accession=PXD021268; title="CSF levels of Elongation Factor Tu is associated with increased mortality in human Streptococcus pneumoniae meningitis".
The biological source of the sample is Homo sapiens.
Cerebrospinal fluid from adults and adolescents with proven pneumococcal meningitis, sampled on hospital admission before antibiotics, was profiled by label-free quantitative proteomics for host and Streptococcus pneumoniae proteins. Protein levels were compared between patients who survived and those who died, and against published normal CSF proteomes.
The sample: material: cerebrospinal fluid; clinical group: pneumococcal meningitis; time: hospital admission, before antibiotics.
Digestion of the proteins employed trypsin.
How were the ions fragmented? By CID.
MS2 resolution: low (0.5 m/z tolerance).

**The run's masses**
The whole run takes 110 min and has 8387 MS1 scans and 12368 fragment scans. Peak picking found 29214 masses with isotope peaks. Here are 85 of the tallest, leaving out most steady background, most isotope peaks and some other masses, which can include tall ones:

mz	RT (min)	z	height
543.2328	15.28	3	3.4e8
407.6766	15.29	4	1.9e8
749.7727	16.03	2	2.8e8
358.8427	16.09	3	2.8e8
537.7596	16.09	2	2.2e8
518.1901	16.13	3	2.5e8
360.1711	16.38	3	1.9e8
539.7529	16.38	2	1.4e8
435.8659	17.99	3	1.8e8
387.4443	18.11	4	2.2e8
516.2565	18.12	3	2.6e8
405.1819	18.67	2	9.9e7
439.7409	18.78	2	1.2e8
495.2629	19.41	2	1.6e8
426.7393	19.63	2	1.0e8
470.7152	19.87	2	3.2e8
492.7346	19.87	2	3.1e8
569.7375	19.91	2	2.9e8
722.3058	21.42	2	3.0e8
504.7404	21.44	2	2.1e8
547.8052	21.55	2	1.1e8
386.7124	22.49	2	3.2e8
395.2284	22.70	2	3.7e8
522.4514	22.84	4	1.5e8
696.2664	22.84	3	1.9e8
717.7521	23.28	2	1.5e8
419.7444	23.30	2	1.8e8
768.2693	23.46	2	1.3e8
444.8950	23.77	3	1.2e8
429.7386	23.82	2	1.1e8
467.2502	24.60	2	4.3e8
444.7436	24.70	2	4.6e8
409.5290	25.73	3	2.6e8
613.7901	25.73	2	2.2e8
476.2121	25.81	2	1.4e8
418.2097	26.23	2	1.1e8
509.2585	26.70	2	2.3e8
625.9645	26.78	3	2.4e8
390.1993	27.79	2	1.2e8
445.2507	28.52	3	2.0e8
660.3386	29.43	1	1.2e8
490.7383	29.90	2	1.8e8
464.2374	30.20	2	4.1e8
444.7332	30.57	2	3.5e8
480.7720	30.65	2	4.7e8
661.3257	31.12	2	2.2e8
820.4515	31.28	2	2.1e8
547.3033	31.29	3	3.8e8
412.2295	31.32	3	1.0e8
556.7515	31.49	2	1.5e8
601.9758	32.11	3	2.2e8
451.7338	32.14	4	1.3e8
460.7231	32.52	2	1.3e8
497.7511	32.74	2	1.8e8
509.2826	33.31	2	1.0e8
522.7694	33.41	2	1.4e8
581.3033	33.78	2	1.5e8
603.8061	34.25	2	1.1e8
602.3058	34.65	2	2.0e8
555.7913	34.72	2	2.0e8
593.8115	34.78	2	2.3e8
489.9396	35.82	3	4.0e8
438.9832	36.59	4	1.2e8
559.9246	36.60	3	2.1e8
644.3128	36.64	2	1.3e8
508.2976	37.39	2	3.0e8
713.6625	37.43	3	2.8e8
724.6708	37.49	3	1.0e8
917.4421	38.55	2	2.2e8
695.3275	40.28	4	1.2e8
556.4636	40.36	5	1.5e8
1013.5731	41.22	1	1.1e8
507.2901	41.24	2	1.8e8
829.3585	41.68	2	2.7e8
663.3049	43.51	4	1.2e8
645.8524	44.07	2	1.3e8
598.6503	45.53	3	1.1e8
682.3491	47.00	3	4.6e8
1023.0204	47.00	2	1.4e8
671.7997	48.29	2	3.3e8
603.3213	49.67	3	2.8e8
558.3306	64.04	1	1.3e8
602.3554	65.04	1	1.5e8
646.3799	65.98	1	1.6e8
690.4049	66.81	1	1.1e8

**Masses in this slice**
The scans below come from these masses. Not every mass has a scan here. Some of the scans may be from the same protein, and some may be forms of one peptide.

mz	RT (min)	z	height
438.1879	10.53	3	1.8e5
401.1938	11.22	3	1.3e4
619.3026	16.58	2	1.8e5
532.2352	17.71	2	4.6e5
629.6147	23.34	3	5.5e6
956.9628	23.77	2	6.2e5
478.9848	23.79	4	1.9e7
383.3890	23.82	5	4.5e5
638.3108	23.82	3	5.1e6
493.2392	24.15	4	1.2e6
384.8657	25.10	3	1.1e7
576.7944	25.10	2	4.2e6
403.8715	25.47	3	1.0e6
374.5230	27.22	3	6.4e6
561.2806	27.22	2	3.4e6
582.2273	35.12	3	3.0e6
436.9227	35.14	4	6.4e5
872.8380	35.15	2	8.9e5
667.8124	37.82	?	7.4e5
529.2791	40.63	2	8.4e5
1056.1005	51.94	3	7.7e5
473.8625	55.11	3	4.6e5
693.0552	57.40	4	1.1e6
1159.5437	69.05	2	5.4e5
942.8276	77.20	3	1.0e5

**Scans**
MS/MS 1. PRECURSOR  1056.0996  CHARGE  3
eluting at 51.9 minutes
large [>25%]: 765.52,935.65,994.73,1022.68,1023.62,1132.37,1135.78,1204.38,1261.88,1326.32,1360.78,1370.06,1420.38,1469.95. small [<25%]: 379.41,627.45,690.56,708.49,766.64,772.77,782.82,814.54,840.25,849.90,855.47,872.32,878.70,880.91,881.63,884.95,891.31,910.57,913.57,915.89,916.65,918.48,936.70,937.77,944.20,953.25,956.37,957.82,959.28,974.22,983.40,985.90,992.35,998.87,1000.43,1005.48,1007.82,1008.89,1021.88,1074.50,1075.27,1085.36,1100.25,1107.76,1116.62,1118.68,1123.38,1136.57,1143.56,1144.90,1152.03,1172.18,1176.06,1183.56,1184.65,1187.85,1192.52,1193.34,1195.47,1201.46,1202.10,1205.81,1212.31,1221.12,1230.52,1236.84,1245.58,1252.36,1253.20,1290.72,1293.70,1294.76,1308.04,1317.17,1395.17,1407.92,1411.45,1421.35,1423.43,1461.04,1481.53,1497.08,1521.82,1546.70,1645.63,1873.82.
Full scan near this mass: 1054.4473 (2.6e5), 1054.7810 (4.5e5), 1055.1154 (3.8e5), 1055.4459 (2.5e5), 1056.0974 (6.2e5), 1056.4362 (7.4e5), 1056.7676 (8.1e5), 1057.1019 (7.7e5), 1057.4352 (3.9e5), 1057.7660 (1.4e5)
Shortlist: {"EVVTSEDGSDC[+57.0215]PEAMDLGTLSGIGTLDGFR plus a potassium ion in place of a proton (+37.956 Da), site not determined": "fairly confident"}
Protein: Fibrinogen alpha chain (FGA, P02671)
Peak annotations: y3 +GFR = 379.41 | y6 +TLD = 708.49 | y7 +G = 765.52 | y8 +I = 878.70 | y9 +G = 935.65 | y10 +S = 1022.68 | y11 +L = 1135.78 | y12 +T = 1236.84 | y13 +G = 1293.70 | y15 +DL = 1521.82 | y19(2+) = 994.73 | y20(2+) +C[+57.0215] = 1074.50 | y21(2+) +D = 1132.37 | y23(2+) +GS = 1204.38 | y24(2+) +D = 1261.88 | y25(2+) +E = 1326.32 | y26(2+) +S = 1370.06 | y27(2+) +T = 1420.38 | y28(2+) +V = 1469.95 | b15 = 1645.63 | b16(2+) +D = 880.91 | b17 +L = 1873.82 | b21(2+) = 1116.62 | b28(2+) = 1423.43 | b29(2+) +F = 1497.08 | y6-H2O = 690.56 | y11-NH3 = 1118.68 | y25-H2O(2+) = 1317.17 | y26-H2O(2+) = 1360.78 | b6-H2O = 627.45 | b15-H2O(2+) = 814.54 | b21-H2O(2+) = 1107.76 | b24-H2O(2+) = 1221.12 | y7 13C = 766.64 | y9 13C = 936.70 | y10 13C = 1023.62 | y13 13C = 1294.76

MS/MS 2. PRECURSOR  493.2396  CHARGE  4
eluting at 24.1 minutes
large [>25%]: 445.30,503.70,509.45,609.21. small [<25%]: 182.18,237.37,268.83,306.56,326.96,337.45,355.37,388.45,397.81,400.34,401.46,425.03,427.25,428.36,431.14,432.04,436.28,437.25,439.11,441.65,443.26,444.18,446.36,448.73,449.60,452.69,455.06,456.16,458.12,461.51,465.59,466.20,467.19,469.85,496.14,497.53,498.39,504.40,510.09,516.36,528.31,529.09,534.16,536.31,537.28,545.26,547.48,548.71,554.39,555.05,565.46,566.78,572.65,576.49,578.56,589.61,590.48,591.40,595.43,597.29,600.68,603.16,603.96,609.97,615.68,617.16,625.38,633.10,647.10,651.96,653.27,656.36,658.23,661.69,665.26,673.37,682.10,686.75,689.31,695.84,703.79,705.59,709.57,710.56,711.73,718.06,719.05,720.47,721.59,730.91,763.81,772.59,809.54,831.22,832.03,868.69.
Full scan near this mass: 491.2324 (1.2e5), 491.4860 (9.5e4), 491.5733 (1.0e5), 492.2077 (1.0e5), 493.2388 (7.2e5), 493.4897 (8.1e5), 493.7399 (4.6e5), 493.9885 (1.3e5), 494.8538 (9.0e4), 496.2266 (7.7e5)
Shortlist: {"[+57.0215]-SGKDPNHFRPAGLPEKY": "tentative", "SGK[+57.0215]DPNHFRPAGLPEKY": "doubtful", "SGKD[+57.0215]PNHFRPAGLPEKY": "doubtful"}
Same sequence; the site is what is uncertain.
Protein: Serum amyloid A-1 protein (SAA1, P0DJI8), if the peptide is right
Peak annotations for the first candidate: y1 +Y = 182.18 | y4 +PEK = 536.31 | y4(2+) = 268.83 | y10(2+) = 589.61 | y11(2+) +H = 658.23 | y13(3+) +PN = 509.45 | b4 = 445.30 | b6 +PN = 656.36 | b12(2+) = 661.69 | b13(2+) +L = 718.06 | b15(2+) +PE = 831.22 | b15(3+) = 554.39 | b4-H2O = 427.25 | y3 or y11(3+) = 439.11 | b10(2+) or b16(3+) = 597.29 | b4-H2O 13C = 428.36 | b4 13C = 446.36

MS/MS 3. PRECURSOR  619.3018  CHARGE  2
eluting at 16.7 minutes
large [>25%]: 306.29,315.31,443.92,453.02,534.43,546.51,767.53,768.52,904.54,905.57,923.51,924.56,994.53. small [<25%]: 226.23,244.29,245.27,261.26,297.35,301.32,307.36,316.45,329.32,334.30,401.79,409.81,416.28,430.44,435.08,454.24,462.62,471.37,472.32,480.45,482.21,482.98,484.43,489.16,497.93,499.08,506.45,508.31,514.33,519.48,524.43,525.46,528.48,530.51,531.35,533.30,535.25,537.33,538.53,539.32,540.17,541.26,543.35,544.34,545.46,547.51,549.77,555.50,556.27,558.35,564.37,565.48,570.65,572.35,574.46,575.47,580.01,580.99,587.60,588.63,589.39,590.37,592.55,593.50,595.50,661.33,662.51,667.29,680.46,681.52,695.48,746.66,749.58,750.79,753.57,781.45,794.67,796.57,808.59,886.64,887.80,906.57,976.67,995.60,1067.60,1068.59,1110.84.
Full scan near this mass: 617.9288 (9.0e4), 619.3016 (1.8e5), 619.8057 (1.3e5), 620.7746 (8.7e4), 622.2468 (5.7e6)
Shortlist: {"[+57.0215]-IYHSHIDAPK": "leaning"}
Protein: Ceruloplasmin (CP, P00450), if the peptide is right
Peak annotations: y2 +PK = 244.29 | y3 +A = 315.31 | y4 +D = 430.44 | y5 +I = 543.35 | y6 +H = 680.46 | y7 +S = 767.53 | y8 +H = 904.54 | y8(2+) = 453.02 | y9 +Y = 1067.60 | y9(2+) = 534.43 | b2 +[+57.0215]-IY = 334.30 | b3 +H = 471.37 | b4 +S = 558.35 | b5 +H = 695.48 | b6 +I = 808.59 | b7 +D = 923.51 | b8 +A = 994.53 | b9(2+) +P = 546.51 | y2-H2O = 226.23 | y3-H2O = 297.35 | y6-H2O = 662.51 | y8-H2O(2+) = 443.92 | a2 = 306.29 | y9-H2O(2+) or y5-H2O = 525.46 | y5 13C = 544.34 | y6 13C = 681.52 | y7 13C = 768.52 | y8 13C = 905.57 | b7 13C = 924.56 | b8 13C = 995.60 | y9 13C = 1068.59

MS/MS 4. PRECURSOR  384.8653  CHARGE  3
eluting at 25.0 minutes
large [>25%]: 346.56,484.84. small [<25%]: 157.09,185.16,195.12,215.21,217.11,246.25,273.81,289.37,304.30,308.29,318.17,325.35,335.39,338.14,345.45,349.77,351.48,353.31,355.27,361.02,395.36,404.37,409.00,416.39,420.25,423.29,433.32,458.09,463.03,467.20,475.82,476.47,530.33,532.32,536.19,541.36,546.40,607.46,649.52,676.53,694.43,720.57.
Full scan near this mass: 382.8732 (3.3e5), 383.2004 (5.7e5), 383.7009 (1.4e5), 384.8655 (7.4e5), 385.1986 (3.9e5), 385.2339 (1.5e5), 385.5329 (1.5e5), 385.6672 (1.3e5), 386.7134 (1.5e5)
Shortlist: {"ALGHLDLSGNR": "confident"}
Protein: Leucine-rich alpha-2-glycoprotein (LRG1, P02750)
Peak annotations: y4 = 433.32 | y9(2+) = 484.84 | y10(2+) +L = 541.36 | b2 +AL = 185.16 | b6 = 607.46 | b6(2+) = 304.30 | b7 +L = 720.57 | b8(2+) +S = 404.37 | y4-NH3 = 416.39 | y9-H2O(2+) = 475.82 | y1-H2O or a2 = 157.09

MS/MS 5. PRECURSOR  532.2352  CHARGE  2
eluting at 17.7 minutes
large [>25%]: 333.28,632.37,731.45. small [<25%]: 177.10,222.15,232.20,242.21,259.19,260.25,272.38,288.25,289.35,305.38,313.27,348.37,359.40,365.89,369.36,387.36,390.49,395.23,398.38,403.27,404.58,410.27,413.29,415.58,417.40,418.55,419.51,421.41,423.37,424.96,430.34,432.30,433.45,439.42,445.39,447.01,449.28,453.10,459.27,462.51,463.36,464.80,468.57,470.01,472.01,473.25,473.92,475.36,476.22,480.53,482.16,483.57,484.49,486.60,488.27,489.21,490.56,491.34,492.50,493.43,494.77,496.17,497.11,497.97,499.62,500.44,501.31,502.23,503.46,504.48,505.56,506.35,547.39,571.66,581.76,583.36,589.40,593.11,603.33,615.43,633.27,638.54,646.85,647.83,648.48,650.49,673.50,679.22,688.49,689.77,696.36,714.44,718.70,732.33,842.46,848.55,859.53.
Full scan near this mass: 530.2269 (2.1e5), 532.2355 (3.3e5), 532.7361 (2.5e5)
Shortlist: {"[+57.0215]-FQVDNNNR": "fairly confident"}
Protein: Alpha-2-macroglobulin (A2M, P01023)
Peak annotations: y3 +NNR = 403.27 | y5 +DN = 632.37 | y6 +V = 731.45 | y7 +Q = 859.53 | b2 +[+57.0215]-FQ = 333.28 | b3 +V = 432.30 | b4 +D = 547.39 | y6-NH3 = 714.44 | y7-NH3 = 842.46 | a1 = 177.10 | b3 13C = 433.45 | y5 13C = 633.27 | y6 13C = 732.33

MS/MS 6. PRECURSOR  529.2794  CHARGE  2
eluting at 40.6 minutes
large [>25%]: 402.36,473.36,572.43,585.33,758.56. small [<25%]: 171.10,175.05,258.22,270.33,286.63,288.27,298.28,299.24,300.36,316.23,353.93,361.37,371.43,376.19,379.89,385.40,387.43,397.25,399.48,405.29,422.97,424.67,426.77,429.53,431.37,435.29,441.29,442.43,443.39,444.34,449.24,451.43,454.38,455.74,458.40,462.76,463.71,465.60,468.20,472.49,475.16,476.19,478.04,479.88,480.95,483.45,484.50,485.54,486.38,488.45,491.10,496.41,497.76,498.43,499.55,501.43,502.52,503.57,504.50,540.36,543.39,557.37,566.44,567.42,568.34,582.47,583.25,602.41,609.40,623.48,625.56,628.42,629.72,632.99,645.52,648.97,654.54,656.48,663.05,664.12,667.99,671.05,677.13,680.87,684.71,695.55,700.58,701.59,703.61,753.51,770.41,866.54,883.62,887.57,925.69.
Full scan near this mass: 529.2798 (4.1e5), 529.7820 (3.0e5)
Shortlist: {"ADLGEAGRLR": "confident"}
Protein: Isoform 3 of Wings apart-like protein homolog (WAPL, Q7Z5K2-3) (or a close relative)
Peak annotations: y2 +LR = 288.27 | y3 +R = 444.34 | y4 +G = 501.43 | y5 +A = 572.43 | y7 +GE = 758.56 | b3 +ADL = 300.36 | b5 +GE = 486.38 | b6 +A = 557.37 | b8 +GR = 770.41 | b9 +L = 883.62 | b8-NH3 = 753.51 | b9-NH3 = 866.54

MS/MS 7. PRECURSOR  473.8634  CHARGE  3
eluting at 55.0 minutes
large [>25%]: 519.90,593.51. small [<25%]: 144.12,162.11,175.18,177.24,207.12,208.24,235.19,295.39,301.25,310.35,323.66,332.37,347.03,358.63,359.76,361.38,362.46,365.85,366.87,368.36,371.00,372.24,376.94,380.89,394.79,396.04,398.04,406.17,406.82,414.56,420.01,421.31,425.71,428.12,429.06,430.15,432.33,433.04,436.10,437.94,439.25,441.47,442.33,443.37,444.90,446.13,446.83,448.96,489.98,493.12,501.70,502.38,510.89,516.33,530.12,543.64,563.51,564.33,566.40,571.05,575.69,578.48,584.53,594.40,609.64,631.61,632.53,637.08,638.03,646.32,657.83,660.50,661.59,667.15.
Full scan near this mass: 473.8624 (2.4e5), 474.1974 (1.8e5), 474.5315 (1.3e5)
Shortlist: {"SFFPENWLWR with a calcium ion in place of two protons (+37.947 Da) (unlocalised)": "fairly confident"}
Protein: Complement C4-B (C4B, P0C0L5) (or a close relative)
Peak annotations: y2 +WR = 361.38 | y4 +WL = 660.50 | y7(2+) +PE[+37.9469]N = 519.90 | y8(2+) +F = 593.51 | y9(2+) +F = 667.15 | b2 +SF = 235.19 | b6(2+) = 380.89 | y7-H2O(2+) = 510.89 | y8-H2O(2+) = 584.53 | a2 = 207.12 | y2 13C = 362.46 | y4 13C = 661.59

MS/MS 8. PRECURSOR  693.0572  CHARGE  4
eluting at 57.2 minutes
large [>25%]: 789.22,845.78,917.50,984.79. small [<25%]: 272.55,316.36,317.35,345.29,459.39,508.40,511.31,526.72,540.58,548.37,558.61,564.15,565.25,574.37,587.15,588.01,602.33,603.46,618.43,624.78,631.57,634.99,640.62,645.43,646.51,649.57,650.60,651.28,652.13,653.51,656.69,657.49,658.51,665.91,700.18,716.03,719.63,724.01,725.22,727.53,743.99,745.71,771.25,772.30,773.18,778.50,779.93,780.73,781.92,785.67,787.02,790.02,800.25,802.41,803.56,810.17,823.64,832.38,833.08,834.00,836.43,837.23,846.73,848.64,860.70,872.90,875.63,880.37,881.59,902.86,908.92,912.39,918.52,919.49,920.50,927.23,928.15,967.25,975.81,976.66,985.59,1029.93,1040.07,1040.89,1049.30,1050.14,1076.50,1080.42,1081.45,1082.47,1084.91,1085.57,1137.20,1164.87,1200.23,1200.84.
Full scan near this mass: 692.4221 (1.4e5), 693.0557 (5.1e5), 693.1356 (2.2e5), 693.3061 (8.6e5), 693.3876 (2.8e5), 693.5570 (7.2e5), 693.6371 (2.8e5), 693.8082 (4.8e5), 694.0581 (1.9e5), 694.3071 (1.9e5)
Shortlist: no reliable match

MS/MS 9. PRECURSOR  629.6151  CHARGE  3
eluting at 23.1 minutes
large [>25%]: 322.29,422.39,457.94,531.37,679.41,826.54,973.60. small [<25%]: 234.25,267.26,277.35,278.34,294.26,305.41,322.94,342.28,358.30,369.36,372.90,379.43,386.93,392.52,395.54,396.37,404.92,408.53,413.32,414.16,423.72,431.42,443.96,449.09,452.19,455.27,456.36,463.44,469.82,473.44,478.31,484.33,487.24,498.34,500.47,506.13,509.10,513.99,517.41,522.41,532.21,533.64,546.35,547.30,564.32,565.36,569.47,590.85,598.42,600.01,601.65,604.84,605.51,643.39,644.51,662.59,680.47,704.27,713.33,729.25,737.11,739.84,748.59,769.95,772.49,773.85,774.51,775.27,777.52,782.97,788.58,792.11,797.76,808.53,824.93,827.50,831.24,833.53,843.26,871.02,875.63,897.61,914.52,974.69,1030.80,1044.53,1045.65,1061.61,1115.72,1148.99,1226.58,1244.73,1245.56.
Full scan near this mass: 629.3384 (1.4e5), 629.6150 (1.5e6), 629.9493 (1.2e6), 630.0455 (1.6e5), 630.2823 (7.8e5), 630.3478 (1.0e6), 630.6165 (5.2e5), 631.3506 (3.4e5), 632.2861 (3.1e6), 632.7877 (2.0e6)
Shortlist: {"HRHPDEAAFFDTASTGK": "confident"}
Protein: Fibrinogen alpha chain (FGA, P02671)
Peak annotations: y3 +TGK = 305.41 | y5 +AS = 463.44 | y6 +T = 564.32 | y7 +D = 679.41 | y8 +F = 826.54 | y9 +F = 973.60 | y10 +A = 1044.53 | y11 +A = 1115.72 | y12 +E = 1244.73 | y14(2+) +PD = 729.25 | y16(2+) +RH = 875.63 | b2 +HR = 294.26 | b3 +H = 431.42 | b5 +PD = 643.39 | b5(2+) = 322.29 | b6 +E = 772.49 | b6(2+) = 386.93 | b7(2+) +A = 422.39 | b8 +A = 914.52 | b8(2+) = 457.94 | b9 +F = 1061.61 | b9(2+) = 531.37 | b10(2+) +F = 604.84 | b11(2+) +D = 662.59 | y15-H2O(2+) = 788.58 | b8-H2O(2+) = 449.09 | y6 13C = 565.36 | b5 13C = 644.51 | y8 13C = 827.50 | y9 13C = 974.69 | y10 13C = 1045.65 | y12 13C = 1245.56

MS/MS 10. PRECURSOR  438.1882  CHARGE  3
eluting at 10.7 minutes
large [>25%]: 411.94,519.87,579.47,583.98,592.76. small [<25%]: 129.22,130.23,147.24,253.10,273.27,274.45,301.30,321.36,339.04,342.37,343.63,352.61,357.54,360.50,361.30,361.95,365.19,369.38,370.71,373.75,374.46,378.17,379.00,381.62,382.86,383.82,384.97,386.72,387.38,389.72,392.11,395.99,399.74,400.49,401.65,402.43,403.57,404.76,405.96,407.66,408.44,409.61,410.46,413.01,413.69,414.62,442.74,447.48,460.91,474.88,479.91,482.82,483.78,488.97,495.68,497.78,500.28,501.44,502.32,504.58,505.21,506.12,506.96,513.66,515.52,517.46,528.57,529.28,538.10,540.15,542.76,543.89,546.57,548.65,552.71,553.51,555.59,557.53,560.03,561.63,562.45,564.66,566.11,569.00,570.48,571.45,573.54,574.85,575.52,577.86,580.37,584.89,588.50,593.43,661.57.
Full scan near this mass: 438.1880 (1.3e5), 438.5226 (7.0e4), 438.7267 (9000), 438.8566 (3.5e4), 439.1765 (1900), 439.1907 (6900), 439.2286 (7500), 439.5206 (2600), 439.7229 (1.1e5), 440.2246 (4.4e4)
Shortlist: {"QQHQQGDESQK": "tentative"}
Protein: Semaphorin-3C (SEMA3C, Q99985), if the peptide is right
Peak annotations: y9(2+) = 528.57 | y10(2+) +Q = 592.76 | b7(2+) = 411.94 | b10(2+) +ESQ = 583.98 | b10-H2O(2+) = 574.85 | y7(2+) or y10(3+) = 395.99 | b9(2+) or y9-H2O(2+) = 519.87

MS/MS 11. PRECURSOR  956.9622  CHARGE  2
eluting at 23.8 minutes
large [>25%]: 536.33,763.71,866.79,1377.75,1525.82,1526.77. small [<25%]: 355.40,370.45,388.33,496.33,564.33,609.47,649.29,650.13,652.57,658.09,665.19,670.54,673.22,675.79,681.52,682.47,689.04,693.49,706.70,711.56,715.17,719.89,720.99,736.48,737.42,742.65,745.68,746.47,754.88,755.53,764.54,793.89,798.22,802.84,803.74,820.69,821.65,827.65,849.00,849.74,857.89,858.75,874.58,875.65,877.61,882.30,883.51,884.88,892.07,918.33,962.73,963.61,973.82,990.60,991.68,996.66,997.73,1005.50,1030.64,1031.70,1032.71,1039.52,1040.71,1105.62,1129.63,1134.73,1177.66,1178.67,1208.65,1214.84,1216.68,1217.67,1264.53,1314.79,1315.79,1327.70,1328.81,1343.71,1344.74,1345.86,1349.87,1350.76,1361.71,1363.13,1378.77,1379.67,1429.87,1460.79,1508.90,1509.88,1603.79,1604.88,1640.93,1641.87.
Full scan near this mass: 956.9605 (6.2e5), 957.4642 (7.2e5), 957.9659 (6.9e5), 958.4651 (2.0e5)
Shortlist: {"SGKDPNHFRPAGLPEKY": "confident"}
Protein: Serum amyloid A-1 protein (SAA1, P0DJI8)
Peak annotations: y4 = 536.33 | y8 = 874.58 | y9 +R = 1030.64 | y10 +F = 1177.66 | y11 +H = 1314.79 | y11(2+) = 658.09 | y13 +PN = 1525.82 | y13(2+) = 763.71 | y14 +D = 1640.93 | b4 = 388.33 | b7 +PNH = 736.48 | b8 +F = 883.51 | b9 +R = 1039.52 | b13 = 1377.75 | b15 +PE = 1603.79 | b16(2+) +K = 866.79 | y13-NH3 = 1508.90 | b7 13C = 737.42 | y9 13C = 1031.70 | b9 13C = 1040.71 | y10 13C = 1178.67 | y11 13C = 1315.79 | b13 13C = 1378.77 | y13 13C = 1526.77 | b15 13C = 1604.88 | y14 13C = 1641.87

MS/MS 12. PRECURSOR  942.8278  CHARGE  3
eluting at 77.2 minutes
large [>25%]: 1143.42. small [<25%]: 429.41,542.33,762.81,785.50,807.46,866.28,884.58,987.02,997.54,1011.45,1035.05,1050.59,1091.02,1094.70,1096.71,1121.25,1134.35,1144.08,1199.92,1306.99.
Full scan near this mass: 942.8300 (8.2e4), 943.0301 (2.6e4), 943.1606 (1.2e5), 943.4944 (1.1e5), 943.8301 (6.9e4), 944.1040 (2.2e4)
Shortlist: {"ITDVIPSEAINELTVLVLVNTIYFK and a sodium ion in place of a proton (+21.982 Da), position not fixed by the fragments": "tentative"}
Protein: Antithrombin-III (SERPINC1, P01008), if the peptide is right
Peak annotations: y6 = 785.50 | y7 +V = 884.58 | y9 +VL = 1096.71 | y17(2+) = 987.02 | y19(2+) +SE = 1094.70 | y20(2+) +P = 1143.42 | y21(2+) +I = 1199.92 | y23(2+) +DV = 1306.99 | b4 = 429.41 | b5 +I = 542.33 | y20-H2O(2+) = 1134.35

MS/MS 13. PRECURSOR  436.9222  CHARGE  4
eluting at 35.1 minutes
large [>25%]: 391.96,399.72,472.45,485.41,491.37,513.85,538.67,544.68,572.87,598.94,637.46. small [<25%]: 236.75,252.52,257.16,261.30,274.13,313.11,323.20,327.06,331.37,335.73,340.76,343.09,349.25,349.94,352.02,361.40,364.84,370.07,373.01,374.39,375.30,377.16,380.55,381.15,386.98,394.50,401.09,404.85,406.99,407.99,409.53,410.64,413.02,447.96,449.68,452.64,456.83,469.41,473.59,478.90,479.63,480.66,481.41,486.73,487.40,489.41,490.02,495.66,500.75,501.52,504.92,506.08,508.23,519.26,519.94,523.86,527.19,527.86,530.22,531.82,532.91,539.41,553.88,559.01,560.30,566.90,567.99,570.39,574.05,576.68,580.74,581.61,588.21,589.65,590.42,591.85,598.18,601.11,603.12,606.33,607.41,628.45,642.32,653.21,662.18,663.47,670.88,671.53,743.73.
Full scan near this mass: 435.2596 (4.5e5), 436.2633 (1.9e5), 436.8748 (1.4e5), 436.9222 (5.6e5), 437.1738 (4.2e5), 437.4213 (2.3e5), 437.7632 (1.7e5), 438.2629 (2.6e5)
Shortlist: {"LC[+57.0215]MGSGLNLC[+57.0215]EPNNK + a calcium ion in place of two protons (+37.947 Da) (site open)": "fairly confident"}
Protein: Serotransferrin (TF, P02787)
Peak annotations: y2 +NK = 261.30 | y3 +N = 375.30 | y4 +P = 472.45 | y7(2+) +LC[+57.0215]E[+37.9469] = 456.83 | y8(2+) +N = 513.85 | y9(2+) +L = 570.39 | y10(2+) +G = 598.94 | y12(2+) +GS = 670.88 | b2 +LC[+57.0215] = 274.13 | b6 = 606.33 | b11(2+) = 637.46 | b6-H2O = 588.21 | a3 = 377.16 | y4 13C = 473.59 | b6 13C = 607.41

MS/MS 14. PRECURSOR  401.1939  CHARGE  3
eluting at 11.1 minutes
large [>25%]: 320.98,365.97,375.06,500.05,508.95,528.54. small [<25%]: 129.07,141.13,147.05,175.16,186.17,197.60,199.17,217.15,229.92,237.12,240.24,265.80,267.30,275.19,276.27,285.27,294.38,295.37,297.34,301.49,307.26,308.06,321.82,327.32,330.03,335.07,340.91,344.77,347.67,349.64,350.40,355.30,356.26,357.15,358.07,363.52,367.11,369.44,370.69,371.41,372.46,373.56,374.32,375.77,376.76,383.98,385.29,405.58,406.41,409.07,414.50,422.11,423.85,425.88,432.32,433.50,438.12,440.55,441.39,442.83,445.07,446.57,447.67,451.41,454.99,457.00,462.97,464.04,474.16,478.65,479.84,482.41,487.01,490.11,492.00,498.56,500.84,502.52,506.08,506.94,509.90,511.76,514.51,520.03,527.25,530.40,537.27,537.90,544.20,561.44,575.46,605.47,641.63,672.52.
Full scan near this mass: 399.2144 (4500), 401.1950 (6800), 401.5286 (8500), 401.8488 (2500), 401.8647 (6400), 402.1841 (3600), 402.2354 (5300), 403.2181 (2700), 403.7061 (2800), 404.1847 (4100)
Shortlist: {"KDNE[+57.0215]QHVFK": "doubtful", "[+57.0215]-KDNEQHVFK": "doubtful", "K[+57.0215]DNEQHVFK": "doubtful", "KD[+57.0215]NEQHVFK": "doubtful"}
Same sequence; the site is what is uncertain.
Protein: Complement factor B (CFB, P00751)
Peak annotations for the first candidate: y1 +K = 147.05 | y2 +F = 294.38 | y4 +HV = 530.40 | b4 = 544.20 | b7(2+) +QHV = 454.99 | b8(2+) or y8-H2O(2+) = 528.54

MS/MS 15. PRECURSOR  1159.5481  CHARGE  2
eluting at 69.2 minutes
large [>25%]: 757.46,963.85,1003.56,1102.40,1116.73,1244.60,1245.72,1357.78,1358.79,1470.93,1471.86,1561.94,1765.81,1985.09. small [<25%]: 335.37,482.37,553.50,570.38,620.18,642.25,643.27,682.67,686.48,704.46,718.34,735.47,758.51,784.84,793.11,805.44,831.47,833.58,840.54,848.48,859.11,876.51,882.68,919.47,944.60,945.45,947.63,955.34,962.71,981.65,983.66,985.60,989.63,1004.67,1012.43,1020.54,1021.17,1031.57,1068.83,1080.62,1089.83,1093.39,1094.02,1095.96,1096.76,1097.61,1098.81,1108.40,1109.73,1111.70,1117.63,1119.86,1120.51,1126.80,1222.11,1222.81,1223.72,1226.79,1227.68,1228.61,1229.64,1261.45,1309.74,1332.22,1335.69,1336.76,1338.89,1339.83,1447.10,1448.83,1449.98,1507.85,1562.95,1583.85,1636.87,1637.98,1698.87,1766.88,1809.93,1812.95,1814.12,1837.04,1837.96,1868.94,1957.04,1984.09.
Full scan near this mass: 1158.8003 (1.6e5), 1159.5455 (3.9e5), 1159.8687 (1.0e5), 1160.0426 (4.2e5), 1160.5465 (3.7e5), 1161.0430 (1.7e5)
Shortlist: {"DYNLNDILLQLGIEEAFTSK, carrying a sodium ion in place of a proton (+21.982 Da) at an undetermined site": "fairly confident"}
Protein: Alpha-1-antichymotrypsin (SERPINA3, P01011)
Peak annotations: y3 +TSK = 335.37 | y4 +F = 482.37 | y5 +A = 553.50 | y6 +E = 682.67 | y9 +GIE = 981.65 | y11 +QL = 1222.81 | y12 +L = 1335.69 | y13 +L = 1448.83 | y14 +I = 1561.94 | y15 +D[+21.9819] = 1698.87 | y16 +N = 1812.95 | y17(2+) +L = 963.85 | y19(2+) +YN = 1102.40 | b5 = 620.18 | b6 +D[+21.9819] = 757.46 | b8 +IL = 983.66 | b13 = 1507.85 | b14 +E = 1636.87 | b15 +E = 1765.81 | b16 +A = 1837.04 | b17 +F = 1984.09 | b6 13C = 758.51 | y11 13C = 1223.72 | y12 13C = 1336.76 | y13 13C = 1449.98 | y14 13C = 1562.95 | b14 13C = 1637.98 | b15 13C = 1766.88 | y16 13C = 1814.12 | b16 13C = 1837.96

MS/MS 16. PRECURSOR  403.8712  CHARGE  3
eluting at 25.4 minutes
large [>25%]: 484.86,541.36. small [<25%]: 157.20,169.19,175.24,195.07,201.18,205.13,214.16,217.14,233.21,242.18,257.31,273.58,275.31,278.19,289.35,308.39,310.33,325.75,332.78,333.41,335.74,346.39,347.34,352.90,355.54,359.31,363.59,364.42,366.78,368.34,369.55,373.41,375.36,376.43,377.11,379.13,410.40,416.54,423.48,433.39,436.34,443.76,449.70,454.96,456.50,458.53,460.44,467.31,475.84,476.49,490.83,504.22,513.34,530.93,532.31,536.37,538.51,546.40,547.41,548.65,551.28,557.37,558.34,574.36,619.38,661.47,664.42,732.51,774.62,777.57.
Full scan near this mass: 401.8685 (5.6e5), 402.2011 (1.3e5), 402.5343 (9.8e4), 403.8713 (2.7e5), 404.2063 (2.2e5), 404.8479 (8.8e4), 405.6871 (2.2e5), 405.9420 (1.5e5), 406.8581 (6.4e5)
Compared with scan 4, the neutral mass is about 57.02 Da heavier. Recurring here: that scan's y4, y9(2+) and y10(2+). Moved by the same mass, divided by the ion's charge: scan 4's b2 to 242.18, b6 to 664.42, b6(2+) to 332.78.
Shortlist: {"[+57.0215]-ALGHLDLSGNR": "leaning"}
Protein: Leucine-rich alpha-2-glycoprotein (LRG1, P02750), if the peptide is right
Peak annotations: y3 +GNR = 346.39 | y4 +S = 433.39 | y5 +L = 546.40 | y6 +D = 661.47 | y7 +L = 774.62 | y8(2+) +H = 456.50 | y9(2+) +G = 484.86 | y10(2+) +L = 541.36 | b2 +[+57.0215]-AL = 242.18 | b6 = 664.42 | b6(2+) = 332.78 | y1-H2O = 157.20 | y9-H2O(2+) = 475.84 | a2 = 214.16

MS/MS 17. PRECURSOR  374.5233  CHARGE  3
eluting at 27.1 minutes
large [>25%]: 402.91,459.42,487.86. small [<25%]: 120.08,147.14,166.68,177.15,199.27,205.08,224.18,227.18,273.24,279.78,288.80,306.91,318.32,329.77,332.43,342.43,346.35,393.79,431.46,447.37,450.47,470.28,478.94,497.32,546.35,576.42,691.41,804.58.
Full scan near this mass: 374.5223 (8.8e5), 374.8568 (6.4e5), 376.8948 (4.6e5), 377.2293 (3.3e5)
Shortlist: {"FGLLDEDGKK": "confident"}
Protein: Complement C4-B (C4B, P0C0L5) (or a close relative)
Peak annotations: y3 +GKK = 332.43 | y4 +D = 447.37 | y4(2+) = 224.18 | y5 +E = 576.42 | y5(2+) = 288.80 | y6 +D = 691.41 | y6(2+) = 346.35 | y7 +L = 804.58 | y7(2+) = 402.91 | y8(2+) +L = 459.42 | y9(2+) +G = 487.86 | b2 +FG = 205.08 | b3 +L = 318.32 | b5 +LD = 546.35 | y5-H2O(2+) = 279.78 | y9-H2O(2+) = 478.94 | a2 = 177.15 | Imm-F = 120.08

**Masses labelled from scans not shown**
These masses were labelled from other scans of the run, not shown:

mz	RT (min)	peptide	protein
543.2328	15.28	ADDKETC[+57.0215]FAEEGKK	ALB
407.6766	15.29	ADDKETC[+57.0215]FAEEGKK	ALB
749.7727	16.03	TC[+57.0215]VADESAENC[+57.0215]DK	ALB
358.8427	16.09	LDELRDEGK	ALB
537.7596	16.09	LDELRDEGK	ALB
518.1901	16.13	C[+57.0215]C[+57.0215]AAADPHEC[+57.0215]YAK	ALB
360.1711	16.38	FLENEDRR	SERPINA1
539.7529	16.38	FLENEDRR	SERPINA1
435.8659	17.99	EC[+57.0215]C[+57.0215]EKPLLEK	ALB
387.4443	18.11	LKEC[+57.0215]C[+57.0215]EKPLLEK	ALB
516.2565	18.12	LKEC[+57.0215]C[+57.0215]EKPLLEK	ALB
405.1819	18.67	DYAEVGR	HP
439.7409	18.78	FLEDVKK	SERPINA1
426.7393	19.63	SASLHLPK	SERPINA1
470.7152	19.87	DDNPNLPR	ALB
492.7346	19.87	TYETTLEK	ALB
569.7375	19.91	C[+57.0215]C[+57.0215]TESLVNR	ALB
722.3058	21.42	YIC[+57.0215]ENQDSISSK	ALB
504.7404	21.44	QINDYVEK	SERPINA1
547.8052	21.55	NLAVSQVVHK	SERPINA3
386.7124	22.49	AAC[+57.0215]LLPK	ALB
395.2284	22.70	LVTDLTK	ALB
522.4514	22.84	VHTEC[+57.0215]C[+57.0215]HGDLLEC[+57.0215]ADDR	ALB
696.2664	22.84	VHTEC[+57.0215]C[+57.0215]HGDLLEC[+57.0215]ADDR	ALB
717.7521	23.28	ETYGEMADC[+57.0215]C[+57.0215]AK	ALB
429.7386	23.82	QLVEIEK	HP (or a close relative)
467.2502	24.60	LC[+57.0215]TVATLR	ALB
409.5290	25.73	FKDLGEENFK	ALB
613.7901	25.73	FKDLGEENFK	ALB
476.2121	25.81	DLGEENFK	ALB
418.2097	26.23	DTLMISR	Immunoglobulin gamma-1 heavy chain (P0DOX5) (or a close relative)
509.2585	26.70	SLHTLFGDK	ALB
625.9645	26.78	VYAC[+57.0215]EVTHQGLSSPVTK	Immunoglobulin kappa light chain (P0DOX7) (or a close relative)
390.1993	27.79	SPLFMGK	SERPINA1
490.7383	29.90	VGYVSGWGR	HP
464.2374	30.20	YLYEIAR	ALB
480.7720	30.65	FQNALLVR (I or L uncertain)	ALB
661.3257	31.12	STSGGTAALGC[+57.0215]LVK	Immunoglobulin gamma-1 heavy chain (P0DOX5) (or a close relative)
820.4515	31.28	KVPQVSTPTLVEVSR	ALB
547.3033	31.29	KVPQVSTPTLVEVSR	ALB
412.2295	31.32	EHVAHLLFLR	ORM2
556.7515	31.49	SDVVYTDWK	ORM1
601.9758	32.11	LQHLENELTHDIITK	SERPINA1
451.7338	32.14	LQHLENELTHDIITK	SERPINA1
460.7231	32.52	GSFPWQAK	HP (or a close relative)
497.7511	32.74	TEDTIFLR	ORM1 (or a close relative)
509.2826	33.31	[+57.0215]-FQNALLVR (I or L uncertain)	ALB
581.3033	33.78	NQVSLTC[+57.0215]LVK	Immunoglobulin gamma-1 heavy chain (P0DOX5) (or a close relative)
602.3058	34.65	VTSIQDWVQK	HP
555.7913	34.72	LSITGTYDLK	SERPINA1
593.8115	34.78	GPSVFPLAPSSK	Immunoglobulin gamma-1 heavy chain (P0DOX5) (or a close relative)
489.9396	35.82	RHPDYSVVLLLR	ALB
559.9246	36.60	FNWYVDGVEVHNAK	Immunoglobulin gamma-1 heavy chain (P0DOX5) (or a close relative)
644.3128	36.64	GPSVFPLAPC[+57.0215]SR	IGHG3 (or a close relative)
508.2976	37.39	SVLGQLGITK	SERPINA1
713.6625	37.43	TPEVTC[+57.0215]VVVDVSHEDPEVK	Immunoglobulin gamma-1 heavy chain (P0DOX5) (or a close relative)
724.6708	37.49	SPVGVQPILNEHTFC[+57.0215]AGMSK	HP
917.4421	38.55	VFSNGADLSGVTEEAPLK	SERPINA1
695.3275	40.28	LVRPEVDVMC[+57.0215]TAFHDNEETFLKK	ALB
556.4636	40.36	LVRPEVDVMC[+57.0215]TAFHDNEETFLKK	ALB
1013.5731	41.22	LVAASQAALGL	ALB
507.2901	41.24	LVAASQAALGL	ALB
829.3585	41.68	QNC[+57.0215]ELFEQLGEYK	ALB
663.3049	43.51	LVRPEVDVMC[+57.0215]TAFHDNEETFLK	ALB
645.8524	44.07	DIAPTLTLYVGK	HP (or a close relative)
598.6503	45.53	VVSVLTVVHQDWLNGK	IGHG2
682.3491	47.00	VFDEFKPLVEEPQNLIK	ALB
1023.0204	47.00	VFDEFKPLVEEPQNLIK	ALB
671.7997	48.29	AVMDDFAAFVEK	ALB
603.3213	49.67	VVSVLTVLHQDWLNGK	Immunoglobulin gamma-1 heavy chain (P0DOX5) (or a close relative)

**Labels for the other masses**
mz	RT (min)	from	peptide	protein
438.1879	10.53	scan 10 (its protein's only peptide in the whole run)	QQHQQGDESQK (only a guess)	SEMA3C, if the peptide is right (rests on one peptide)
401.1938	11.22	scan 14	KDNE[+57.0215]QHVFK (site uncertain)	CFB
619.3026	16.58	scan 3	[+57.0215]-IYHSHIDAPK (uncertain)	CP, if the peptide is right
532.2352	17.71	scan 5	[+57.0215]-FQVDNNNR	A2M
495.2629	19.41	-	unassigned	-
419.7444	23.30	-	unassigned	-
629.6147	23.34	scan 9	HRHPDEAAFFDTASTGK	FGA
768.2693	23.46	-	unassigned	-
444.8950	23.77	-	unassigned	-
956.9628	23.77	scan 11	SGKDPNHFRPAGLPEKY	SAA1
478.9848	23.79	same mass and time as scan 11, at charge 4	SGKDPNHFRPAGLPEKY	SAA1
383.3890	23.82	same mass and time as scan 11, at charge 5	SGKDPNHFRPAGLPEKY	SAA1
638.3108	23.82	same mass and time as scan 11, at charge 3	SGKDPNHFRPAGLPEKY	SAA1
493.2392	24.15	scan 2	[+57.0215]-SGKDPNHFRPAGLPEKY (uncertain)	SAA1, if the peptide is right
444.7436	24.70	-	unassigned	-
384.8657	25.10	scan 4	ALGHLDLSGNR	LRG1
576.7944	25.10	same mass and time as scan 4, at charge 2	ALGHLDLSGNR	LRG1
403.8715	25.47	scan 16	[+57.0215]-ALGHLDLSGNR (uncertain)	LRG1, if the peptide is right
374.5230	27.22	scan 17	FGLLDEDGKK	C4B (or a close relative)
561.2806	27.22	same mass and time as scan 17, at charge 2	FGLLDEDGKK	C4B (or a close relative)
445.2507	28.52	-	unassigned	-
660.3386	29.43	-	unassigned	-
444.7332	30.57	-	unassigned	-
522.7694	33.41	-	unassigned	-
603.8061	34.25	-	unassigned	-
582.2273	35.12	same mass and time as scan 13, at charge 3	LC[+57.0215]MGSGLNLC[+57.0215]EPNNK with a calcium ion in place of two protons (+37.947 Da); the site is not settled	TF
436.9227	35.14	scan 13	LC[+57.0215]MGSGLNLC[+57.0215]EPNNK and a calcium ion in place of two protons (+37.947 Da), position not fixed by the fragments	TF
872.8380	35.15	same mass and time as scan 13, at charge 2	LC[+57.0215]MGSGLNLC[+57.0215]EPNNK with a calcium ion in place of two protons (+37.947 Da); the site is not settled	TF
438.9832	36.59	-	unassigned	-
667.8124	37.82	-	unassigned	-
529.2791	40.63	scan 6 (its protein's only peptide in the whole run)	ADLGEAGRLR	WAPL (or a close relative) (rests on one peptide)
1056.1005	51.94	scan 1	EVVTSEDGSDC[+57.0215]PEAMDLGTLSGIGTLDGFR + a potassium ion in place of a proton (+37.956 Da) (site open)	FGA
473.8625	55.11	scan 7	SFFPENWLWR plus a calcium ion in place of two protons (+37.947 Da), site not determined	C4B (or a close relative)
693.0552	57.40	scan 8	unassigned	-
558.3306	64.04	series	probably a PEG-type polymer or detergent, one of a series 44.026 Da apart in neutral mass	-
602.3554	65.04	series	probably a PEG-type polymer or detergent, one of a series 44.026 Da apart in neutral mass	-
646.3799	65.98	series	probably a PEG-type polymer or detergent, one of a series 44.026 Da apart in neutral mass	-
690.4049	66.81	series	probably a PEG-type polymer or detergent, one of a series 44.026 Da apart in neutral mass	-
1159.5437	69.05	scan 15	DYNLNDILLQLGIEEAFTSK + a sodium ion in place of a proton (+21.982 Da) (site open)	SERPINA3
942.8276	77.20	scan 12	ITDVIPSEAINELTVLVLVNTIYFK plus a sodium ion in place of a proton (+21.982 Da), site not determined (only a guess)	SERPINC1, if the peptide is right

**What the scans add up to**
- Scans 1 and 9: 2 peptides of Fibrinogen alpha chain (FGA, P02671). These scans cover residues 481-527 of its 866 residues.
- Scans 7 and 17: 2 peptides of Complement C4-B (C4B, P0C0L5). These scans cover residues 284-293 and 776-785 of its 1744 residues. Each could also come from a close relative.